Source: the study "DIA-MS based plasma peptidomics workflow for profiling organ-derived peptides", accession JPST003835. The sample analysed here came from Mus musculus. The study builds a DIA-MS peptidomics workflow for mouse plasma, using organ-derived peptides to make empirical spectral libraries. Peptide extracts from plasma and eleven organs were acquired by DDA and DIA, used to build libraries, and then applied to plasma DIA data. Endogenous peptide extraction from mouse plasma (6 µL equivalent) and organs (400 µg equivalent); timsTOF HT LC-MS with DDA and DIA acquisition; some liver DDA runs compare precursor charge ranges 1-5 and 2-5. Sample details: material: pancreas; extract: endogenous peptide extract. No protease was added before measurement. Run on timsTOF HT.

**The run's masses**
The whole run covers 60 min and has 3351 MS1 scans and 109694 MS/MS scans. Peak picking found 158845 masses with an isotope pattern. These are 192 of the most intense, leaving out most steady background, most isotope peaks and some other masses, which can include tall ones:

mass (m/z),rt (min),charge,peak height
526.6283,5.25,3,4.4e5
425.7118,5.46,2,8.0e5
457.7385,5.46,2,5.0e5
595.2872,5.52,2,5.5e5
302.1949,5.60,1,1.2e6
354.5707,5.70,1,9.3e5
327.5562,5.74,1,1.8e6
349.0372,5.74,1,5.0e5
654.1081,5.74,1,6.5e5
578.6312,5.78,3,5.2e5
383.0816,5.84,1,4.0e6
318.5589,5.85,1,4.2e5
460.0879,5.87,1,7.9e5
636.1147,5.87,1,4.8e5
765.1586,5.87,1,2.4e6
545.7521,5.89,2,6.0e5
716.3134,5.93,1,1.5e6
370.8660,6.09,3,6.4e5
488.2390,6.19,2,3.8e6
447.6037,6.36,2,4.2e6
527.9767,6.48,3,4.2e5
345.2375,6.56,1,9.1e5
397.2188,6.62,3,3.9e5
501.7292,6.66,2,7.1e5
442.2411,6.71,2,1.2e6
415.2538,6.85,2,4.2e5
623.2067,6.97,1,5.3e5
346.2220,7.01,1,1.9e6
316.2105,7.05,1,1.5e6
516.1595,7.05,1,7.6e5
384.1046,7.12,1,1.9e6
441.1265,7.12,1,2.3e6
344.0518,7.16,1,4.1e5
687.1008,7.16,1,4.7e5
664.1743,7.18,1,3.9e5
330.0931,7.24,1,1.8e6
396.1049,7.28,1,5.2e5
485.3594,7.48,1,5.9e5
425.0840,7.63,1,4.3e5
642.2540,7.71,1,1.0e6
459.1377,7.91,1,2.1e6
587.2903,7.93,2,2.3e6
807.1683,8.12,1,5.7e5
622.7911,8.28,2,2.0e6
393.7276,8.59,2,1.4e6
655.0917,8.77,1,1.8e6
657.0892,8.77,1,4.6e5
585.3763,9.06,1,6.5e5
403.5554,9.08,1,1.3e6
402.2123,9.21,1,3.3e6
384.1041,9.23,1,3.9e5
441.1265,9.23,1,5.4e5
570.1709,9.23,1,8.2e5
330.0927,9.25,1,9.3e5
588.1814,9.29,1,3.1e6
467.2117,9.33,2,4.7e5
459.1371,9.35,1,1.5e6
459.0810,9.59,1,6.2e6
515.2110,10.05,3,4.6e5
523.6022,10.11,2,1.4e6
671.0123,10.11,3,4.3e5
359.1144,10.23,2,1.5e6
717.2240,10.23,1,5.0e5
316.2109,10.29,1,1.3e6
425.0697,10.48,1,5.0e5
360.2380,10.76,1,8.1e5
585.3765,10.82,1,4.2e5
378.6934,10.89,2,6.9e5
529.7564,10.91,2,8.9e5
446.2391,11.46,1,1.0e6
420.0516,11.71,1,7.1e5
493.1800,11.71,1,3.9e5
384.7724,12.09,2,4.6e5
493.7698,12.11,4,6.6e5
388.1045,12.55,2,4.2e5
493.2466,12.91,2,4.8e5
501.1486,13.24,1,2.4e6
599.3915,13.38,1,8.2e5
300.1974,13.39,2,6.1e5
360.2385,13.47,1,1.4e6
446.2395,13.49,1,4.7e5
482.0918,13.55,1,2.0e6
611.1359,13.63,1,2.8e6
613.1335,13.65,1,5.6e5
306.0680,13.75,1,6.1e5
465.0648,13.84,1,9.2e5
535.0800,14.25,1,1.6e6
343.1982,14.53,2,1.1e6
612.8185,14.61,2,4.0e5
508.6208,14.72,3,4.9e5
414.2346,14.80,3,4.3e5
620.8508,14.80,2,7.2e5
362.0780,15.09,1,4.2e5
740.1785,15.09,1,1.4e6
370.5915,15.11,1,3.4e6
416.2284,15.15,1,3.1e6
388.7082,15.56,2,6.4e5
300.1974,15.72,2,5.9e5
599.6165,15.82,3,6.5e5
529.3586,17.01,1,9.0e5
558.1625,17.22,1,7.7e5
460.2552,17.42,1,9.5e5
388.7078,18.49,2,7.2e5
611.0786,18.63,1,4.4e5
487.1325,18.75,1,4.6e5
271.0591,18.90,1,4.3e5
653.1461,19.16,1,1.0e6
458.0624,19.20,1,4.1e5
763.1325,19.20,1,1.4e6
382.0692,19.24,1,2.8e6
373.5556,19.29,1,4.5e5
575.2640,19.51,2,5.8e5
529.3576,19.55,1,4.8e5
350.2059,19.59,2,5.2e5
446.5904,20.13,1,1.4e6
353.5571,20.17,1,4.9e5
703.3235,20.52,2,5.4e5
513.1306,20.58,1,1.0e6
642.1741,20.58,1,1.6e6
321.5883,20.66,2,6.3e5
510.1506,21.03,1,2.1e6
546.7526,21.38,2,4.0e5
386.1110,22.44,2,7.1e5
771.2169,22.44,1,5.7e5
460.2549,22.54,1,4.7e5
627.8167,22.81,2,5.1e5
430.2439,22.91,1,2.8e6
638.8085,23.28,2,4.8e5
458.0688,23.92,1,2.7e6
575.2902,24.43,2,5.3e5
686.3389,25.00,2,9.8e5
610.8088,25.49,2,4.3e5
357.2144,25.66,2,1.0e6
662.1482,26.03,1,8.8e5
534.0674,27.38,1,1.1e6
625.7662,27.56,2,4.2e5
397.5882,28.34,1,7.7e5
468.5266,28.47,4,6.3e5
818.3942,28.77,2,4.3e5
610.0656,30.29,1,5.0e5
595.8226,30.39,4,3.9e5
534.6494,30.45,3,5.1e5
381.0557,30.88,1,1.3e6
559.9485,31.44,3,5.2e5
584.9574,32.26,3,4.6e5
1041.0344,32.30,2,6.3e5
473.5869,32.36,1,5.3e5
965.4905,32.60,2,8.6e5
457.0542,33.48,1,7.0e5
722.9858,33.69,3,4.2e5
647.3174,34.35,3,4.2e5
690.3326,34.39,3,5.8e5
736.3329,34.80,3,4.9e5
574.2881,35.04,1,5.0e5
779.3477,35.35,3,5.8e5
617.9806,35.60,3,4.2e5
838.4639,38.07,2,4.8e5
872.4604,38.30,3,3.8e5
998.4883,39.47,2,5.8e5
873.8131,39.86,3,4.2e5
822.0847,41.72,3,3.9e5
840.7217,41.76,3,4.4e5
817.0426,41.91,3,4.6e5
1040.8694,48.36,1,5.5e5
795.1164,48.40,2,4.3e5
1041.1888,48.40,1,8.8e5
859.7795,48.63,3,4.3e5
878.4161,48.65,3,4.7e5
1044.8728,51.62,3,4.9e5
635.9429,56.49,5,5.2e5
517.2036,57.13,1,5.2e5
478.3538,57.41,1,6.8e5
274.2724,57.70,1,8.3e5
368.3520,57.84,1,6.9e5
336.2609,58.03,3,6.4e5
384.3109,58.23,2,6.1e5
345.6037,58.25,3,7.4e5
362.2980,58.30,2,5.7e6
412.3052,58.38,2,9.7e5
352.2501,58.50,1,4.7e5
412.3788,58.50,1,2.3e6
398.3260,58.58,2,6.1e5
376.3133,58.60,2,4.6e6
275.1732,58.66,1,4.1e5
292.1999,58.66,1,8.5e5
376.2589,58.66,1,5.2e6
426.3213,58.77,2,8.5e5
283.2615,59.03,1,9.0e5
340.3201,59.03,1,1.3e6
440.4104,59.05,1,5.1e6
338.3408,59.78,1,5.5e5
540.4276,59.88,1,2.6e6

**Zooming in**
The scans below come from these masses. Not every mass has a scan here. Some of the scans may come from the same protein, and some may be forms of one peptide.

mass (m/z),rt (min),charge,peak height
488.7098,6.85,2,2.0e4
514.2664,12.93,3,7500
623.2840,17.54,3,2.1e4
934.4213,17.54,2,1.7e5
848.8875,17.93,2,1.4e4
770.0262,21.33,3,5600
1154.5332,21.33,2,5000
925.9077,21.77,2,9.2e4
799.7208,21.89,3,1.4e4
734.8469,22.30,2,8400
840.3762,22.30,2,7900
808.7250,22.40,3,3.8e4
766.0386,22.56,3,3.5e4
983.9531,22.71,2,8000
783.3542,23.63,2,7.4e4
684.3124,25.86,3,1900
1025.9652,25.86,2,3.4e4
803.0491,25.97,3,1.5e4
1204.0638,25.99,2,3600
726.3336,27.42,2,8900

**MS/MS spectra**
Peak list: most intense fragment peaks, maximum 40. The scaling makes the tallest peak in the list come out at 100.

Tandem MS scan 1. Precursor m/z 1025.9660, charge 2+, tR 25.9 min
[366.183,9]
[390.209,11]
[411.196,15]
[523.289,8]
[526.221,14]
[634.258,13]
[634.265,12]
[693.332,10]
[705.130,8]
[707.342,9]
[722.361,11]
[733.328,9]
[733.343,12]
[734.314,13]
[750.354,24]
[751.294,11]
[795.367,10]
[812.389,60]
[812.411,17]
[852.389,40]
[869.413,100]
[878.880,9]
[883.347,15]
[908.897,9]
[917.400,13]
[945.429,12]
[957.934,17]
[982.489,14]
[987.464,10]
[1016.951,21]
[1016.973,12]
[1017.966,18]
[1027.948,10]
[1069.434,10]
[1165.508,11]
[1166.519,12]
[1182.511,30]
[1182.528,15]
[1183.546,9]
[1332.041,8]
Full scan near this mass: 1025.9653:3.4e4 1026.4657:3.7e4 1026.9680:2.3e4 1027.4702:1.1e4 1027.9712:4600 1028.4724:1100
Sequences that fit:
#1 (-17.03)-QNGKDQNDWIGPPNNNGVT: 90%
Protein: Pancreatic alpha-amylase 2a5 (Amy2a5, P00688)
Annotation: {"812.389": "y8", "869.413": "y9", "982.489": "y10", "411.196": "b4", "526.221": "b5", "883.347": "b8", "1069.434": "b9", "1182.511": "b10", "795.367": "y8-NH3", "751.294": "b7-NH3", "1016.951": "precursor-H2O++"}

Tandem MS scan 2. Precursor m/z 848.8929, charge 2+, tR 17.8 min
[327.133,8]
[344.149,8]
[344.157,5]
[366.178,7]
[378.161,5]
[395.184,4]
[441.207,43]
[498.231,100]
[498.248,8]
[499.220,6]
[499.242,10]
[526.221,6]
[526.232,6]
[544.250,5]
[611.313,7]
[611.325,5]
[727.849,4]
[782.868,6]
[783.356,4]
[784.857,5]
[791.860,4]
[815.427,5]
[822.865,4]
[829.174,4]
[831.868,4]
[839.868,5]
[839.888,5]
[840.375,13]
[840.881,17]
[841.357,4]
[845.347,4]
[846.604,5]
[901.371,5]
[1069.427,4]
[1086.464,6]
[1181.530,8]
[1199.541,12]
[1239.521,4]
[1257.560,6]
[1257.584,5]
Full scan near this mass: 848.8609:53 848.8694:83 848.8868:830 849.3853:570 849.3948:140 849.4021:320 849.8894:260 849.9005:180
Sequences that fit:
#1 QNGKDQNDWIGPPNN: 99%
Protein: Pancreatic alpha-amylase 2a5 (Amy2a5, P00688)
Annotation: {"344.157": "y3", "441.207": "y4", "498.231": "y5", "611.313": "y6", "727.849": "y13++", "784.857": "y14++", "1086.464": "b9", "1199.541": "b10", "782.868": "b14++", "327.133": "y3-NH3", "526.221": "b5-NH3", "1069.427": "b9-NH3", "1181.530": "b10-H2O", "1239.521": "b11-NH3", "839.888": "precursor-H2O++", "840.375": "precursor-NH3++", "366.178": "int. GPPN", "840.881": "precursor-NH3++ 13C"}

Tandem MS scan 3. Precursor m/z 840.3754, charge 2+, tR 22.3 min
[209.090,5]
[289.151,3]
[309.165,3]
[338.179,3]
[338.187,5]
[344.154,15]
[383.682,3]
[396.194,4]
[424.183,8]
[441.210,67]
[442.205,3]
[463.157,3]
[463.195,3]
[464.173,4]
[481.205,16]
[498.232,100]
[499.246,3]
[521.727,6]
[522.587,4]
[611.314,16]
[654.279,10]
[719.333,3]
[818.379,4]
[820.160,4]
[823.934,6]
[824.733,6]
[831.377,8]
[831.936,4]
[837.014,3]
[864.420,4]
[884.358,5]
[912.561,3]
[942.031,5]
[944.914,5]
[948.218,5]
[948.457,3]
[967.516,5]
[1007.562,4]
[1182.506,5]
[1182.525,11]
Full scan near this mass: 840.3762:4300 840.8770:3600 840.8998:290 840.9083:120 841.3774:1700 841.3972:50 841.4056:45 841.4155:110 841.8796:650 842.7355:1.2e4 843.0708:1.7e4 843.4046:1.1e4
Against scan 2, this peptide measures about 17.04 Da lighter. The peaks in common include that scan's y3, y4, y5 and y6. Moved by the same mass: scan 2's b10 to 1182.525.
Sequences that fit:
#1 (-17.03)-QNGKDQNDWIGPPNN: 90%
Protein: Pancreatic alpha-amylase 2a5 (Amy2a5, P00688)
Annotation: {"344.154": "y3", "441.210": "y4", "498.232": "y5", "611.314": "y6", "654.279": "b6", "1182.525": "b10", "424.183": "y4-NH3", "481.205": "y5-NH3", "719.333": "y13-NH3++", "831.377": "precursor-H2O++"}

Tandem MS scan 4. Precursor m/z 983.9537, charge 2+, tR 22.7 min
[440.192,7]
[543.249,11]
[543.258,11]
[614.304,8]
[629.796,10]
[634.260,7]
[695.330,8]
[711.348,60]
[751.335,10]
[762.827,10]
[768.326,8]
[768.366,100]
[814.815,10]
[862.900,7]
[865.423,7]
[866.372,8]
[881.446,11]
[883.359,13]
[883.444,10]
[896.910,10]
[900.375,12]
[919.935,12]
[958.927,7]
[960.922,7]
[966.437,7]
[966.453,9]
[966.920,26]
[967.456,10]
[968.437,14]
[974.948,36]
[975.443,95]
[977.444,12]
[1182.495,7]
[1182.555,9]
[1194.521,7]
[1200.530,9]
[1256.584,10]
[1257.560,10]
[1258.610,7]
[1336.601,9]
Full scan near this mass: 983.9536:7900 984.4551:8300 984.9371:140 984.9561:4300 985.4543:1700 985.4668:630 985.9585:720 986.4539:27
Relative to scan 2, this peptide measures about 270.12 Da heavier. Shifted by that mass, divided by the ion's charge: scan 2's y5 to 768.366 (y8 here), y6 to 881.446 (y9 here), y13++ to 862.900 (y16++ here), y14++ to 919.935 (y17++ here).
Sequences that fit:
#1 QNGKDQNDWIGPPNNNGV: 99%
Protein: Pancreatic alpha-amylase 2a5 (Amy2a5, P00688)
Annotation: {"711.348": "y7", "768.366": "y8", "881.446": "y9", "1182.555": "y11", "862.900": "y16++", "919.935": "y17++", "543.249": "b5", "900.375": "b8", "1256.584": "b11", "896.910": "b16++", "751.335": "y8-NH3", "768.326": "b7-NH3", "883.359": "b8-NH3", "1182.495": "b10-NH3", "1336.601": "b12-NH3", "974.948": "precursor-H2O++", "975.443": "precursor-NH3++", "440.192": "int. PNNN"}

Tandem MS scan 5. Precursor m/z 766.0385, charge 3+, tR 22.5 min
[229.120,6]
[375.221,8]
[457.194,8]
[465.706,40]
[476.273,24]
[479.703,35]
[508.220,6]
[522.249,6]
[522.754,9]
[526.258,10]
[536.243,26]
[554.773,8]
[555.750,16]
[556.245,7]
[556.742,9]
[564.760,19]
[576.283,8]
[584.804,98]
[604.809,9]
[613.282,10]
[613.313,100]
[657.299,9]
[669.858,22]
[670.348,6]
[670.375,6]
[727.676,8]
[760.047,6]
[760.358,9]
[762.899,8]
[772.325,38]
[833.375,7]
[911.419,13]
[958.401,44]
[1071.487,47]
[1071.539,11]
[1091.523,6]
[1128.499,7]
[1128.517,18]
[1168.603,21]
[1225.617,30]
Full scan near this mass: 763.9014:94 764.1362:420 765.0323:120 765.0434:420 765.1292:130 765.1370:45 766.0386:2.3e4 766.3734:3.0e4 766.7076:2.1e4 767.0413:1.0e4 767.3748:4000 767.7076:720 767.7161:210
Sequences that fit:
#1 NGKDQNDWIGPPNNNGVTKEV: 90%
Protein: Pancreatic alpha-amylase 2a5 (Amy2a5, P00688)
Annotation: {"375.221": "y3", "476.273": "y4", "1071.539": "y10", "1168.603": "y11", "584.804": "y11++", "1225.617": "y12", "613.313": "y12++", "669.858": "y13++", "762.899": "y14++", "1091.523": "y20++", "657.299": "b6", "772.325": "b7", "958.401": "b8", "479.703": "b8++", "1071.487": "b9", "536.243": "b9++", "1128.499": "b10", "564.760": "b10++", "613.282": "b11++", "229.120": "y2-H2O", "576.283": "y11-NH3++", "604.809": "y12-NH3++", "555.750": "b10-H2O++", "556.245": "b10-NH3++", "760.047": "precursor-H2O+++", "760.358": "precursor-NH3+++", "556.742": "b10-NH3++ 13C"}

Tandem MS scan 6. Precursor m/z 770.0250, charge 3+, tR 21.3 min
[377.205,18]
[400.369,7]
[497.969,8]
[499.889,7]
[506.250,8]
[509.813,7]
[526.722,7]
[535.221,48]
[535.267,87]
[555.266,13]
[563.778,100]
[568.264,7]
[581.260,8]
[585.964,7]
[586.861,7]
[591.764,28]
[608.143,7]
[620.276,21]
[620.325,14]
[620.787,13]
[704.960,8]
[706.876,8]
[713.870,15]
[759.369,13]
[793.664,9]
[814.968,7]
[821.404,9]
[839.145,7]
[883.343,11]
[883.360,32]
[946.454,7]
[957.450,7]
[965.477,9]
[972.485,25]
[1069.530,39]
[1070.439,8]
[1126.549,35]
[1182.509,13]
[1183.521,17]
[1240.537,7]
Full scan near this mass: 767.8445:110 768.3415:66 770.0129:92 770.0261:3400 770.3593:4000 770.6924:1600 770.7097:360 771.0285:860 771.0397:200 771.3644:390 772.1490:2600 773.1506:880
Against scan 1, this peptide measures about 257.14 Da heavier. Recurring here: scan 1's b8 and b10. Shifted by that mass: that scan's y8 to 1069.530 (y10 here), y9 to 1126.549 (y11 here).
Sequences that fit:
#1 (-17.03)-QNGKDQNDWIGPPNNNGVTKE: 90%
Protein: Pancreatic alpha-amylase 2a5 (Amy2a5, P00688)
Annotation: {"377.205": "y3", "972.485": "y9", "1069.530": "y10", "535.267": "y10++", "1126.549": "y11", "563.778": "y11++", "620.325": "y12++", "883.360": "b8", "535.221": "b9++", "1182.509": "b10", "591.764": "b10++", "620.276": "b11++", "555.266": "y11-NH3++", "1183.521": "b10 13C"}

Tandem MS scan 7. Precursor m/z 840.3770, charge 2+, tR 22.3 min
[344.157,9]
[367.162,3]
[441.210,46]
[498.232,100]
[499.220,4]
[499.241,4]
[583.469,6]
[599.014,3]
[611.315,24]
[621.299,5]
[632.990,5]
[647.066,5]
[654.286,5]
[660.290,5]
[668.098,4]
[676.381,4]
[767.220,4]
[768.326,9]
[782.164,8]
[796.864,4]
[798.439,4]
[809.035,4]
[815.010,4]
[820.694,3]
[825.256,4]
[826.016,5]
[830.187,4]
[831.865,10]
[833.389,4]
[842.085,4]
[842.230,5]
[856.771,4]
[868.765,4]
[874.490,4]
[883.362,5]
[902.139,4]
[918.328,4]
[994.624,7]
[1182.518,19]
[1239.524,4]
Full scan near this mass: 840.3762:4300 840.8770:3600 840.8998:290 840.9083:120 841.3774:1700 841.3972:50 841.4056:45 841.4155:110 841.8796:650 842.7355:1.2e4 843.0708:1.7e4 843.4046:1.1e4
Same precursor as scan 3 and at about the same time. The peaks in common include scan 3's b6, b10, y3, y4, y5 and y6.
Sequences that fit:
#1 (-17.03)-QNGKDQNDWIGPPNN: 99%
Protein: Pancreatic alpha-amylase 2a5 (Amy2a5, P00688)
Annotation: {"344.157": "y3", "441.210": "y4", "498.232": "y5", "611.315": "y6", "654.286": "b6", "768.326": "b7", "883.362": "b8", "1182.518": "b10", "660.290": "b12-NH3++", "831.865": "precursor-NH3++"}

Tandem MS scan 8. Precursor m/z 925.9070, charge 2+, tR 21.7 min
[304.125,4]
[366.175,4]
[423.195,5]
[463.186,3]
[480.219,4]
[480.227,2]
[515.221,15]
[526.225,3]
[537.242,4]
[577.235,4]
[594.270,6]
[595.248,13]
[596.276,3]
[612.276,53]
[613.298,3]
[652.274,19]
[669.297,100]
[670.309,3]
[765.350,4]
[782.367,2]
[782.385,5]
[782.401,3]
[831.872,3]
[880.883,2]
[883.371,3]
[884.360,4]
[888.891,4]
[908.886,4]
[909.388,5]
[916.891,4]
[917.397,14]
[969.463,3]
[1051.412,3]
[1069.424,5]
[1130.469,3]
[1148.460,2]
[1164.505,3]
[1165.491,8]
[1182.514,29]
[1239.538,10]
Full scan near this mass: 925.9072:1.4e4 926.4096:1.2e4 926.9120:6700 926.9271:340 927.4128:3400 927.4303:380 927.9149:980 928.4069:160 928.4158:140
Compared with scan 7, this peptide measures about 171.06 Da heavier. Shared peaks include that scan's b10. Shifted by that mass: that scan's y3 to 515.221 (y5 here), y4 to 612.276 (y6 here), y5 to 669.297 (y7 here), y6 to 782.385 (y8 here).
Sequences that fit:
#1 (-17.03)-QNGKDQNDWIGPPNNNG: 90%
Protein: Pancreatic alpha-amylase 2a5 (Amy2a5, P00688)
Annotation: {"304.125": "y3", "515.221": "y5", "612.276": "y6", "669.297": "y7", "782.385": "y8", "526.225": "b5", "1069.424": "b9", "1182.514": "b10", "1239.538": "b11", "595.248": "y6-NH3", "652.274": "y7-NH3", "765.350": "y8-NH3", "1051.412": "b9-H2O", "1164.505": "b10-H2O", "1165.491": "b10-NH3", "916.891": "precursor-H2O++", "917.397": "precursor-NH3++", "366.175": "int. GPPN", "537.242": "int. PPNNN"}

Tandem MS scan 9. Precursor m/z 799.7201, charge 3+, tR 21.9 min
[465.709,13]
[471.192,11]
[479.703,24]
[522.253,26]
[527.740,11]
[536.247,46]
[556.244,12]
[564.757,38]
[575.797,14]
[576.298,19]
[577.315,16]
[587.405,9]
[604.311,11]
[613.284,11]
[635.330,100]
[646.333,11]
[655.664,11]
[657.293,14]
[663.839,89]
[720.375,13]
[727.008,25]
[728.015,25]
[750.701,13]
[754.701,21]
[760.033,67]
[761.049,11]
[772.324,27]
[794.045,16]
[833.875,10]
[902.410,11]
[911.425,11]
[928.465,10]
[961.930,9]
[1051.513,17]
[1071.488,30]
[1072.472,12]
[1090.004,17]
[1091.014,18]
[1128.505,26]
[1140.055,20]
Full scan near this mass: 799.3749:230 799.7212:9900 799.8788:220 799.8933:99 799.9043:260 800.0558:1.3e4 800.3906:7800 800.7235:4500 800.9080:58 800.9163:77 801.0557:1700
Compared with scan 5, the neutral mass is about 101.04 Da heavier. Shared peaks include scan 5's b6, b7, b8++, b9, b9++, b10, b10++ and b11++. Shifted by that mass, divided by the ion's charge: that scan's y4 to 577.315 (y5 here), y11++ to 635.330 (y12++ here), y12++ to 663.839 (y13++ here), y13++ to 720.375 (y14++ here).
Sequences that fit:
#1 NGKDQNDWIGPPNNNGVTKEVT: 90%
Protein: Pancreatic alpha-amylase 2a5 (Amy2a5, P00688)
Annotation: {"577.315": "y5", "635.330": "y12++", "663.839": "y13++", "720.375": "y14++", "657.293": "b6", "772.324": "b7", "479.703": "b8++", "1071.488": "b9", "536.247": "b9++", "1128.505": "b10", "564.757": "b10++", "613.284": "b11++", "1090.004": "b20++", "471.192": "b8-NH3++", "527.740": "b9-NH3++", "556.244": "b10-NH3++", "902.410": "b17-NH3++", "794.045": "precursor-NH3+++"}

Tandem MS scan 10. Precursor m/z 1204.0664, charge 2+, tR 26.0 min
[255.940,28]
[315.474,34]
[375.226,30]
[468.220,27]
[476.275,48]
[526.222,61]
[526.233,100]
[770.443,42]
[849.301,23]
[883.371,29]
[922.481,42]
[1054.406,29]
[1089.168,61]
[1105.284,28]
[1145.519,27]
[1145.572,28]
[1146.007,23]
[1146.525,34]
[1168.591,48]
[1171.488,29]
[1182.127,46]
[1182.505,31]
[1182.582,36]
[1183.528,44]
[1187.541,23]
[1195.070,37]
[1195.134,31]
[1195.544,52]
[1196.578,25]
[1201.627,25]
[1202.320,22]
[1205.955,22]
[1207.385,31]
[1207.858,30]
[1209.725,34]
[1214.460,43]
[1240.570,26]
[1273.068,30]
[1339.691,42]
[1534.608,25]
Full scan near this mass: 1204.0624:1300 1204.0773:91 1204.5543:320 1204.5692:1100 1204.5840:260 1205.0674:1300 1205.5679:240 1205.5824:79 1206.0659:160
Relative to scan 6, the neutral mass is about 99.07 Da heavier. Shared peaks include that scan's b8 and b10. Moved by the same mass: that scan's y3 to 476.275 (y4 here), y10 to 1168.591 (y11 here).
Sequences that fit:
#1 (-17.03)-QNGKDQNDWIGPPNNNGVTKEV: 90%
Protein: Pancreatic alpha-amylase 2a5 (Amy2a5, P00688)
Annotation: {"375.226": "y3", "476.275": "y4", "1168.591": "y11", "526.222": "b5", "883.371": "b8", "1182.505": "b10", "1145.519": "b21++", "1195.070": "precursor-H2O++", "1195.544": "precursor-NH3++"}

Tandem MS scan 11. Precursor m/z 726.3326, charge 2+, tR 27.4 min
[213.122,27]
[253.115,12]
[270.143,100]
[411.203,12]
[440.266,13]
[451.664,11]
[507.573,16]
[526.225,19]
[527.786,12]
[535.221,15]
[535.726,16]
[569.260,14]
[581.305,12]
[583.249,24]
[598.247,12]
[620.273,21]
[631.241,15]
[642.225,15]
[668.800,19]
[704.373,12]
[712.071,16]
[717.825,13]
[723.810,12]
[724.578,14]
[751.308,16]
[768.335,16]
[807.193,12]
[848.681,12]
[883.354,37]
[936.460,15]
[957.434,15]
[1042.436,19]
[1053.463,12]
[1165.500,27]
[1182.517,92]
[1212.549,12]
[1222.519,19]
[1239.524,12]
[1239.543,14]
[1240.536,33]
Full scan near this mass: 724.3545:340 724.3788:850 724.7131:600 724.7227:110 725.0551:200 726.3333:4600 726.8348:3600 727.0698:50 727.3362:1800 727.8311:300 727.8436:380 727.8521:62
Against scan 3, the neutral mass is about 228.09 Da lighter. Recurring here: that scan's b10. Shifted by that mass: scan 3's y4 to 213.122 (y2 here), y5 to 270.143 (y3 here).
Sequences that fit:
#1 (-17.03)-QNGKDQNDWIGPP: 99%
Protein: Pancreatic alpha-amylase 2a5 (Amy2a5, P00688)
Annotation: {"213.122": "y2", "270.143": "y3", "411.203": "b4", "526.225": "b5", "768.335": "b7", "883.354": "b8", "535.221": "b9++", "1182.517": "b10", "1239.543": "b11", "620.273": "b11++", "668.800": "b12++", "751.308": "b7-NH3", "1165.500": "b10-NH3", "583.249": "b10-NH3++", "1222.519": "b11-NH3", "717.825": "precursor-NH3++", "535.726": "b9++ 13C"}

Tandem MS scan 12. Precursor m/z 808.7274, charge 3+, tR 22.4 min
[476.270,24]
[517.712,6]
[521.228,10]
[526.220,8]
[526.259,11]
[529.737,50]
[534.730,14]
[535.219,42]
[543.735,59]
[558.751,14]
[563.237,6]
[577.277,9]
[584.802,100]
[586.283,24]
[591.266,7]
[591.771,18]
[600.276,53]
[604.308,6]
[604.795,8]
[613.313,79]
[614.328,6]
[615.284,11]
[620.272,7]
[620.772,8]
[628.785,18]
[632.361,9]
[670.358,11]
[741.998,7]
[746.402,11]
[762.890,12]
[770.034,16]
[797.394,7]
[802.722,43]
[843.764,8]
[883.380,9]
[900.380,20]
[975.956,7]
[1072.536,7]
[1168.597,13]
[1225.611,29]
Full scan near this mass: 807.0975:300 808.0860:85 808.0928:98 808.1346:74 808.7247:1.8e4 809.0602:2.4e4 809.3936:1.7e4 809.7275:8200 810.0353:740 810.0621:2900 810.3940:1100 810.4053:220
Compared with scan 5, the neutral mass is about 128.07 Da heavier. The peaks in common include that scan's y4, y11, y11++, y12, y12++ and y14++. Moved by the same mass, divided by the ion's charge: scan 5's b7 to 900.380 (b8 here), b8++ to 543.735 (b9++ here), b9++ to 600.276 (b10++ here), b10++ to 628.785 (b11++ here).
Sequences that fit:
#1 QNGKDQNDWIGPPNNNGVTKEV: 90%
Protein: Pancreatic alpha-amylase 2a5 (Amy2a5, P00688)
Annotation: {"476.270": "y4", "632.361": "y6", "746.402": "y7", "1168.597": "y11", "584.802": "y11++", "1225.611": "y12", "613.313": "y12++", "762.890": "y14++", "900.380": "b8", "543.735": "b9++", "600.276": "b10++", "628.785": "b11++", "604.308": "y12-H2O++", "604.795": "y12-NH3++", "526.220": "b5-NH3", "534.730": "b9-H2O++", "535.219": "b9-NH3++", "591.266": "b10-H2O++", "620.272": "b11-NH3++", "802.722": "precursor-H2O+++", "620.772": "b11-NH3++ 13C"}

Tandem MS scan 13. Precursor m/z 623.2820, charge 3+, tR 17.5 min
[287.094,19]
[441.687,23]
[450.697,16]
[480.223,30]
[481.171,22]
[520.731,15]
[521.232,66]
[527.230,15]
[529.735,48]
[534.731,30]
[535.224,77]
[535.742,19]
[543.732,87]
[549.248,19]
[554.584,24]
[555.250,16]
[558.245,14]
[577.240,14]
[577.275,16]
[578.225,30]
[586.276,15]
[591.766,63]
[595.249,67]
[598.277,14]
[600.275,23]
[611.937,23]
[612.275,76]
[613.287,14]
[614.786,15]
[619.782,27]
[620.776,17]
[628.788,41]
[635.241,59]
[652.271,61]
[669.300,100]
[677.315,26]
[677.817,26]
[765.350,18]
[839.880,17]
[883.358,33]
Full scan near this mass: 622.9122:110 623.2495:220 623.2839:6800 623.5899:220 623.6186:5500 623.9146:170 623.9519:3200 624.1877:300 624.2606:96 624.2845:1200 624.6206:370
Relative to scan 12, this peptide measures about 556.34 Da lighter. Recurring here: that scan's b9++, b10++ and b11++. Moved by the same mass: that scan's y11 to 612.275 (y6 here).
Sequences that fit:
#1 QNGKDQNDWIGPPNNNG: 90%
Protein: Pancreatic alpha-amylase 2a5 (Amy2a5, P00688)
Annotation: {"612.275": "y6", "669.300": "y7", "450.697": "b8++", "543.732": "b9++", "600.275": "b10++", "628.788": "b11++", "677.315": "b12++", "839.880": "b15++", "287.094": "y3-NH3", "595.249": "y6-NH3", "652.271": "y7-NH3", "765.350": "y8-NH3", "883.358": "b8-NH3", "441.687": "b8-H2O++", "534.731": "b9-H2O++", "535.224": "b9-NH3++", "591.766": "b10-NH3++", "619.782": "b11-H2O++", "677.817": "b12++ 13C"}

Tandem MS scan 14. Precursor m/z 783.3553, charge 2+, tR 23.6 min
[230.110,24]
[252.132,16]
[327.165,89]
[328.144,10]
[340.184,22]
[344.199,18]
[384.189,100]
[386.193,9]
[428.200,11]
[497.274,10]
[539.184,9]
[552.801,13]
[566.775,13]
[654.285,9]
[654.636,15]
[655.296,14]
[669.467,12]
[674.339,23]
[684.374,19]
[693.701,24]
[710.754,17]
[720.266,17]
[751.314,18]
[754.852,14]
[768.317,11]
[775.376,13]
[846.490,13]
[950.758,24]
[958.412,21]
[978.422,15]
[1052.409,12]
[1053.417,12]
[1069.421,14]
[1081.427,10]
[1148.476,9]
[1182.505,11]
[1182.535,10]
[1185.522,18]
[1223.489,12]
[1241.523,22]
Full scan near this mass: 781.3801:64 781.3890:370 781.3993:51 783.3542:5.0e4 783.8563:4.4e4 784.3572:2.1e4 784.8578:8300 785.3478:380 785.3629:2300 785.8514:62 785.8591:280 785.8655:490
Compared with scan 3, this peptide measures about 114.04 Da lighter. Recurring here: that scan's b6 and b10. Shifted by that mass: that scan's y3 to 230.110 (y2 here), y4 to 327.165 (y3 here), y5 to 384.189 (y4 here), y6 to 497.274 (y5 here).
Sequences that fit:
#1 (-17.03)-QNGKDQNDWIGPPN: 90%
Protein: Pancreatic alpha-amylase 2a5 (Amy2a5, P00688)
Annotation: {"230.110": "y2", "327.165": "y3", "384.189": "y4", "497.274": "y5", "654.285": "b6", "768.317": "b7", "1069.421": "b9", "1182.505": "b10", "751.314": "b7-NH3", "1052.409": "b9-NH3", "252.132": "int. GPP", "1053.417": "b9-NH3 13C"}

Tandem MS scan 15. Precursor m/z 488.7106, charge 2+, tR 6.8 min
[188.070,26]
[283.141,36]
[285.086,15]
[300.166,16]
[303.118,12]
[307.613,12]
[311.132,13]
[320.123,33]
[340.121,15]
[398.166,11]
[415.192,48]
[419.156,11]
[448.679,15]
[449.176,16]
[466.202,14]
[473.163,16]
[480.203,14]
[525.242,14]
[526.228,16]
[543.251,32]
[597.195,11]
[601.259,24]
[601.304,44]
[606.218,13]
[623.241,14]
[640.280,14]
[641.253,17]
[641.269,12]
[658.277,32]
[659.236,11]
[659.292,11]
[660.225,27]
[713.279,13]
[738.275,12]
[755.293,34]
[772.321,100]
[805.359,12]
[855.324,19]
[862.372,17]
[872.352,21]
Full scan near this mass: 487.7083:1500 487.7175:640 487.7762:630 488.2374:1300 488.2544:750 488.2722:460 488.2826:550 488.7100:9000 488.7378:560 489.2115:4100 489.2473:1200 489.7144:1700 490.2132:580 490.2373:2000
Sequences that fit:
#1 NGKDQNDW: 98%
Protein: Pancreatic alpha-amylase 2a5 (Amy2a5, P00688)
Annotation: {"320.123": "y2", "862.372": "y7", "300.166": "b3", "415.192": "b4", "543.251": "b5", "772.321": "b7", "659.236": "y5-H2O", "660.225": "y5-NH3", "283.141": "b3-NH3", "398.166": "b4-NH3", "525.242": "b5-H2O", "526.228": "b5-NH3", "755.293": "b7-NH3", "473.163": "int. DQND"}

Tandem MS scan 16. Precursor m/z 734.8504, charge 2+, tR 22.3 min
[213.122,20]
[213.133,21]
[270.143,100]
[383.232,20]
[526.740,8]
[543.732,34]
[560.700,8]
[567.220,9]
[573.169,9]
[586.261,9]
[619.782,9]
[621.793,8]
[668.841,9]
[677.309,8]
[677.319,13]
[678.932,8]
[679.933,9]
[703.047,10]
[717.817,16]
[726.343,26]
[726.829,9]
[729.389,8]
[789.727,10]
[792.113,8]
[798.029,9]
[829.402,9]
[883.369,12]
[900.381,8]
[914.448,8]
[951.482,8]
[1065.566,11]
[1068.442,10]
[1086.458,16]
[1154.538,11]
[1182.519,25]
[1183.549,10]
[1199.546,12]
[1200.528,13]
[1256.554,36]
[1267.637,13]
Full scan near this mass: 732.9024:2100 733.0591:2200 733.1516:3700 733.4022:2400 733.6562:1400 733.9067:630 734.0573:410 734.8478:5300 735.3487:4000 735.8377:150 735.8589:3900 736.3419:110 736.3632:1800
Compared with scan 11, the neutral mass is about 17.04 Da heavier. Recurring here: that scan's y2 and y3. Shifted by that mass, divided by the ion's charge: that scan's b8 to 900.381, b9++ to 543.732, b10 to 1199.546, b11 to 1256.554, b12++ to 677.309.
Sequences that fit:
#1 QNGKDQNDWIGPP: 90%
Protein: Pancreatic alpha-amylase 2a5 (Amy2a5, P00688)
Annotation: {"213.122": "y2", "270.143": "y3", "383.232": "y4", "900.381": "b8", "1086.458": "b9", "543.732": "b9++", "1199.546": "b10", "1256.554": "b11", "677.309": "b12++", "883.369": "b8-NH3", "1068.442": "b9-H2O", "1182.519": "b10-NH3", "619.782": "b11-H2O++", "726.343": "precursor-NH3++"}

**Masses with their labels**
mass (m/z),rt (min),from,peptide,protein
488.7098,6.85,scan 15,NGKDQNDW,Amy2a5
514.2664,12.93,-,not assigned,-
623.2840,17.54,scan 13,QNGKDQNDWIGPPNNNG,Amy2a5
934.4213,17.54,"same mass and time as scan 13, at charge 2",QNGKDQNDWIGPPNNNG,Amy2a5
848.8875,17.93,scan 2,QNGKDQNDWIGPPNN,Amy2a5
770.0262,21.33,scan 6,(-17.03)-QNGKDQNDWIGPPNNNGVTKE,Amy2a5
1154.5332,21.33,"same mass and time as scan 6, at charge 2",(-17.03)-QNGKDQNDWIGPPNNNGVTKE,Amy2a5
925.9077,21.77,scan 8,(-17.03)-QNGKDQNDWIGPPNNNG,Amy2a5
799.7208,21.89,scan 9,NGKDQNDWIGPPNNNGVTKEVT,Amy2a5
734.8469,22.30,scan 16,QNGKDQNDWIGPP,Amy2a5
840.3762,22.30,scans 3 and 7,(-17.03)-QNGKDQNDWIGPPNN,Amy2a5
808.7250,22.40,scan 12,QNGKDQNDWIGPPNNNGVTKEV,Amy2a5
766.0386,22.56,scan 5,NGKDQNDWIGPPNNNGVTKEV,Amy2a5
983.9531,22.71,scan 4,QNGKDQNDWIGPPNNNGV,Amy2a5
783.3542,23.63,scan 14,(-17.03)-QNGKDQNDWIGPPN,Amy2a5
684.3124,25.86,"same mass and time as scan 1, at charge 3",(-17.03)-QNGKDQNDWIGPPNNNGVT,Amy2a5
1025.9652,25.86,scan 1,(-17.03)-QNGKDQNDWIGPPNNNGVT,Amy2a5
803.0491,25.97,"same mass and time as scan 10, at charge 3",(-17.03)-QNGKDQNDWIGPPNNNGVTKEV,Amy2a5
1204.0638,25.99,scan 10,(-17.03)-QNGKDQNDWIGPPNNNGVTKEV,Amy2a5
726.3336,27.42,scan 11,(-17.03)-QNGKDQNDWIGPP,Amy2a5

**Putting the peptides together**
- Scans 1, 2, 3, 4, 5, 6, 7, 8, 9, 10, 11, 12, 13, 14, 15 and 16: 11 peptides of Pancreatic alpha-amylase 2a5 (Amy2a5, P00688). These scans cover residues 361-383 of its 508 residues.